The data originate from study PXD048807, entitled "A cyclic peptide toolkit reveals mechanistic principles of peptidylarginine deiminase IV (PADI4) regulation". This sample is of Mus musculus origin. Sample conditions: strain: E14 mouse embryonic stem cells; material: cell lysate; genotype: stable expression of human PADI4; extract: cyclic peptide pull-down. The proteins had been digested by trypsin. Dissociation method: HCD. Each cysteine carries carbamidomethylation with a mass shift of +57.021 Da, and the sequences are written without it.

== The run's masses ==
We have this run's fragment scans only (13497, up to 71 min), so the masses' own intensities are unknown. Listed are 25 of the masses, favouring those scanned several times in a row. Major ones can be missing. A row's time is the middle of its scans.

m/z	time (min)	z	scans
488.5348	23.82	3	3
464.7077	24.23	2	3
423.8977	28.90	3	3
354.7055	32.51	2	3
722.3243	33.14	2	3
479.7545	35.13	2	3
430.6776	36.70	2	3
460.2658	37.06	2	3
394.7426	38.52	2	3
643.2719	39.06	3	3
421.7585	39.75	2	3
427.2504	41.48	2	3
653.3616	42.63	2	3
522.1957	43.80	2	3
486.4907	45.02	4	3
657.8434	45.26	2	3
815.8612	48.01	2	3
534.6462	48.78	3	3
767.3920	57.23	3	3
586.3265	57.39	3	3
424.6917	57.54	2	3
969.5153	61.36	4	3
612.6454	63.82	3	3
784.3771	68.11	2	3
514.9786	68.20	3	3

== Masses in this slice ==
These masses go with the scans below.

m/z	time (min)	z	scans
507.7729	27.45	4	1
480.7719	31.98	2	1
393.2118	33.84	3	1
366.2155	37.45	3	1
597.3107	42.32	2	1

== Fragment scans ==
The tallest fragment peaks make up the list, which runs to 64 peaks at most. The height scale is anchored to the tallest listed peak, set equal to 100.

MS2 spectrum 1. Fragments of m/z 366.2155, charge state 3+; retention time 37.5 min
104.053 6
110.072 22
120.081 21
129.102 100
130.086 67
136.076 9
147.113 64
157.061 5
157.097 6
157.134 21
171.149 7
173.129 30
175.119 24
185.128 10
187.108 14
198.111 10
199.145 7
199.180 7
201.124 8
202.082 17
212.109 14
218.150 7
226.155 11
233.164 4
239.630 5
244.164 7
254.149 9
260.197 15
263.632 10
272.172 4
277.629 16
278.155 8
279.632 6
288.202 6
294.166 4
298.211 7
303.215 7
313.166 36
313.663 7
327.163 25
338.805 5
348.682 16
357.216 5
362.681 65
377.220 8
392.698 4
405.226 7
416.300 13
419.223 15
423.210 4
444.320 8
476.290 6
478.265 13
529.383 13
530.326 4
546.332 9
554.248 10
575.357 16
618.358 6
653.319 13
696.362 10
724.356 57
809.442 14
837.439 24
Fragment ions:
147.113	y1 +K
260.197	y2 +L
444.320	y4 +AL
294.166	b2 +HR
423.210	b3 +E
212.109	b3(2+)
554.248	b4 +M
277.629	b4(2+)
653.319	b5 +V
327.163	b5(2+)
724.356	b6 +A
362.681	b6(2+)
837.439	b7 +L
419.223	b7(2+)
129.102	y1-H2O
130.086	y1-NH3
696.362	a6
809.442	a7
157.134	internal AL-CO
185.128	internal AL
298.211	internal ALL
104.053	Imm-M
110.072	Imm-H
Candidate peptides: {"HREMVALLK": "99%"}

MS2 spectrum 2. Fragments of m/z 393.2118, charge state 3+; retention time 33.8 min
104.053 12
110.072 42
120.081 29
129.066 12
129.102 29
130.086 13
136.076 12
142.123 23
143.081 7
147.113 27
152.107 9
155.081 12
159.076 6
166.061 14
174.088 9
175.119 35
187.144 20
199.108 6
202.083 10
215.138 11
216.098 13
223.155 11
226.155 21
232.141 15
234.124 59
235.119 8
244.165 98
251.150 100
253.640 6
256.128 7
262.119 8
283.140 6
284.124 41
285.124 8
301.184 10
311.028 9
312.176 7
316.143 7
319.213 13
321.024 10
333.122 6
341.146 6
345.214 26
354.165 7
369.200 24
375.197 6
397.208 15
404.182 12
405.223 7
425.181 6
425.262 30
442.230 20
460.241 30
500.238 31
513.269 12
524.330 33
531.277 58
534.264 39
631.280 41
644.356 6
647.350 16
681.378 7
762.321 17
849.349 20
Fragment ions:
147.113	y1 +K
244.165	y2 +P
345.214	y3 +T
460.241	y4 +D
531.277	y5 +A
644.356	y6 +L
251.150	b2 +LH
405.223	b4 +PG
534.264	b5 +E
647.350	b6 +L
129.102	y1-H2O
130.086	y1-NH3
226.155	y2-H2O
442.230	y4-H2O
513.269	y5-H2O
223.155	a2
284.124	internal PGE
397.208	internal PGEL
110.072	Imm-H
Candidate peptides: {"LHPGELADTPK": "99%"}

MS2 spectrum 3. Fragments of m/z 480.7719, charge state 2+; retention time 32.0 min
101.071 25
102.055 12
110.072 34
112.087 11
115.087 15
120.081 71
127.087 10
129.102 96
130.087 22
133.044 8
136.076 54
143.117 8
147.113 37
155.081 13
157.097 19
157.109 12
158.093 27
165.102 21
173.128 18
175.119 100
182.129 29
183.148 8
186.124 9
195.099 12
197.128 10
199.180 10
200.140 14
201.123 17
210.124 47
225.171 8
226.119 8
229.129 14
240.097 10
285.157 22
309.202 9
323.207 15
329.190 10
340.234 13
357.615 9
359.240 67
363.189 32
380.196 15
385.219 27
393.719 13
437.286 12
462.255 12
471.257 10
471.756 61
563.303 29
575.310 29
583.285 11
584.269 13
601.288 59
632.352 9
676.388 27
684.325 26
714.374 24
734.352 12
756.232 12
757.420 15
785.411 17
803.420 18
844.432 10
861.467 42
Fragment ions:
147.113	y1 +K
363.189	y3 +SE
462.255	y4 +V
563.303	y5 +T
676.388	y6 +I
861.467	y8 +GQ
157.097	b2 +VG
285.157	b3 +Q
130.087	y1-NH3
393.719	y7-H2O(2+)
129.102	a2
101.071	Imm-Q
102.055	Imm-E
Candidate peptides: {"VGQITVSEK": "99%"}

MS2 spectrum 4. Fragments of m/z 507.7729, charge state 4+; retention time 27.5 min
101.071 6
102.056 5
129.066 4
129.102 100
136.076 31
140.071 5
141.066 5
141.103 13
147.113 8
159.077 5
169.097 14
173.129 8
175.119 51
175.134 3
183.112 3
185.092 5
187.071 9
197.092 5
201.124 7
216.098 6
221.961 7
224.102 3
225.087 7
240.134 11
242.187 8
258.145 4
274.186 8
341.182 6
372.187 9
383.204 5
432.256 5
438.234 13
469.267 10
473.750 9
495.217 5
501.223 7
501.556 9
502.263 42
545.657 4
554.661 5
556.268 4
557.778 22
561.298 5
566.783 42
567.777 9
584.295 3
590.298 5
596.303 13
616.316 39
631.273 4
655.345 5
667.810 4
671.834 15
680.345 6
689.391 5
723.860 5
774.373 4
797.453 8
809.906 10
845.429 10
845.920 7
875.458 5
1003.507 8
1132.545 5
Fragment ions:
175.119	y1 +R
432.256	y3 +KE
561.298	y4 +E
689.391	y5 +K
875.458	y7 +GE
438.234	y7(2+)
473.750	y8(2+) +A
1003.507	y9 +G
502.263	y9(2+)
1132.545	y10 +E
566.783	y10(2+)
616.316	y11(2+) +V
680.345	y12(2+) +Q
723.860	y13(2+) +S
809.906	y15(2+) +AT
845.429	y16(2+) +A
596.303	y17(3+) +P
242.187	b2 +IK
797.453	b8
557.778	y10-H2O(2+)
671.834	y12-NH3(2+)
129.066	internal GA
141.103	internal PA-CO
159.077	internal EG-CO
169.097	internal PA
187.071	internal EG
216.098	internal SQ
240.134	internal PAA
258.145	internal EK
341.182	internal PAAT
101.071	Imm-Q
102.056	Imm-E
Candidate peptides: {"IKPAATSQVEGAGEKEKER": "99%"}

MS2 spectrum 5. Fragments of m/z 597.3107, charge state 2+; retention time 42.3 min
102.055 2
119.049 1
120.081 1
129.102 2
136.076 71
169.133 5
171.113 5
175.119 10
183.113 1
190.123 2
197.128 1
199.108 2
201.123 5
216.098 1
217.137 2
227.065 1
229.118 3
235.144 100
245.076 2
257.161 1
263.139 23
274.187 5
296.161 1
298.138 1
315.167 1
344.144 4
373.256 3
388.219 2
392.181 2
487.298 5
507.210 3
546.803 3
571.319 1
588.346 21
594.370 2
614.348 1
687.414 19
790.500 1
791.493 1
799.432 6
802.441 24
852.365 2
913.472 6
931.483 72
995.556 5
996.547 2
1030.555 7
Fragment ions:
175.119	y1 +R
274.187	y2 +V
373.256	y3 +V
487.298	y4 +N
588.346	y5 +T
687.414	y6 +V
802.441	y7 +D
931.483	y8 +E
1030.555	y9 +V
263.139	b2 +YV
392.181	b3 +E
507.210	b4 +D
257.161	y2-NH3
571.319	y5-NH3
913.472	y8-H2O
235.144	a2
183.113	internal VT-H2O
201.123	internal VT
216.098	internal TN
227.065	internal ED-H2O
229.118	internal VE
245.076	internal ED
315.167	internal VTN
344.144	internal VED
102.055	Imm-E
136.076	Imm-Y
Candidate peptides: {"YVEDVTNVVR": "99%"}

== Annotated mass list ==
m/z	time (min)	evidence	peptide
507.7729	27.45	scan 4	IKPAATSQVEGAGEKEKER
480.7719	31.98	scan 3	VGQITVSEK
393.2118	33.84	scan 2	LHPGELADTPK
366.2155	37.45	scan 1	HREMVALLK
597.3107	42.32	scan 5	YVEDVTNVVR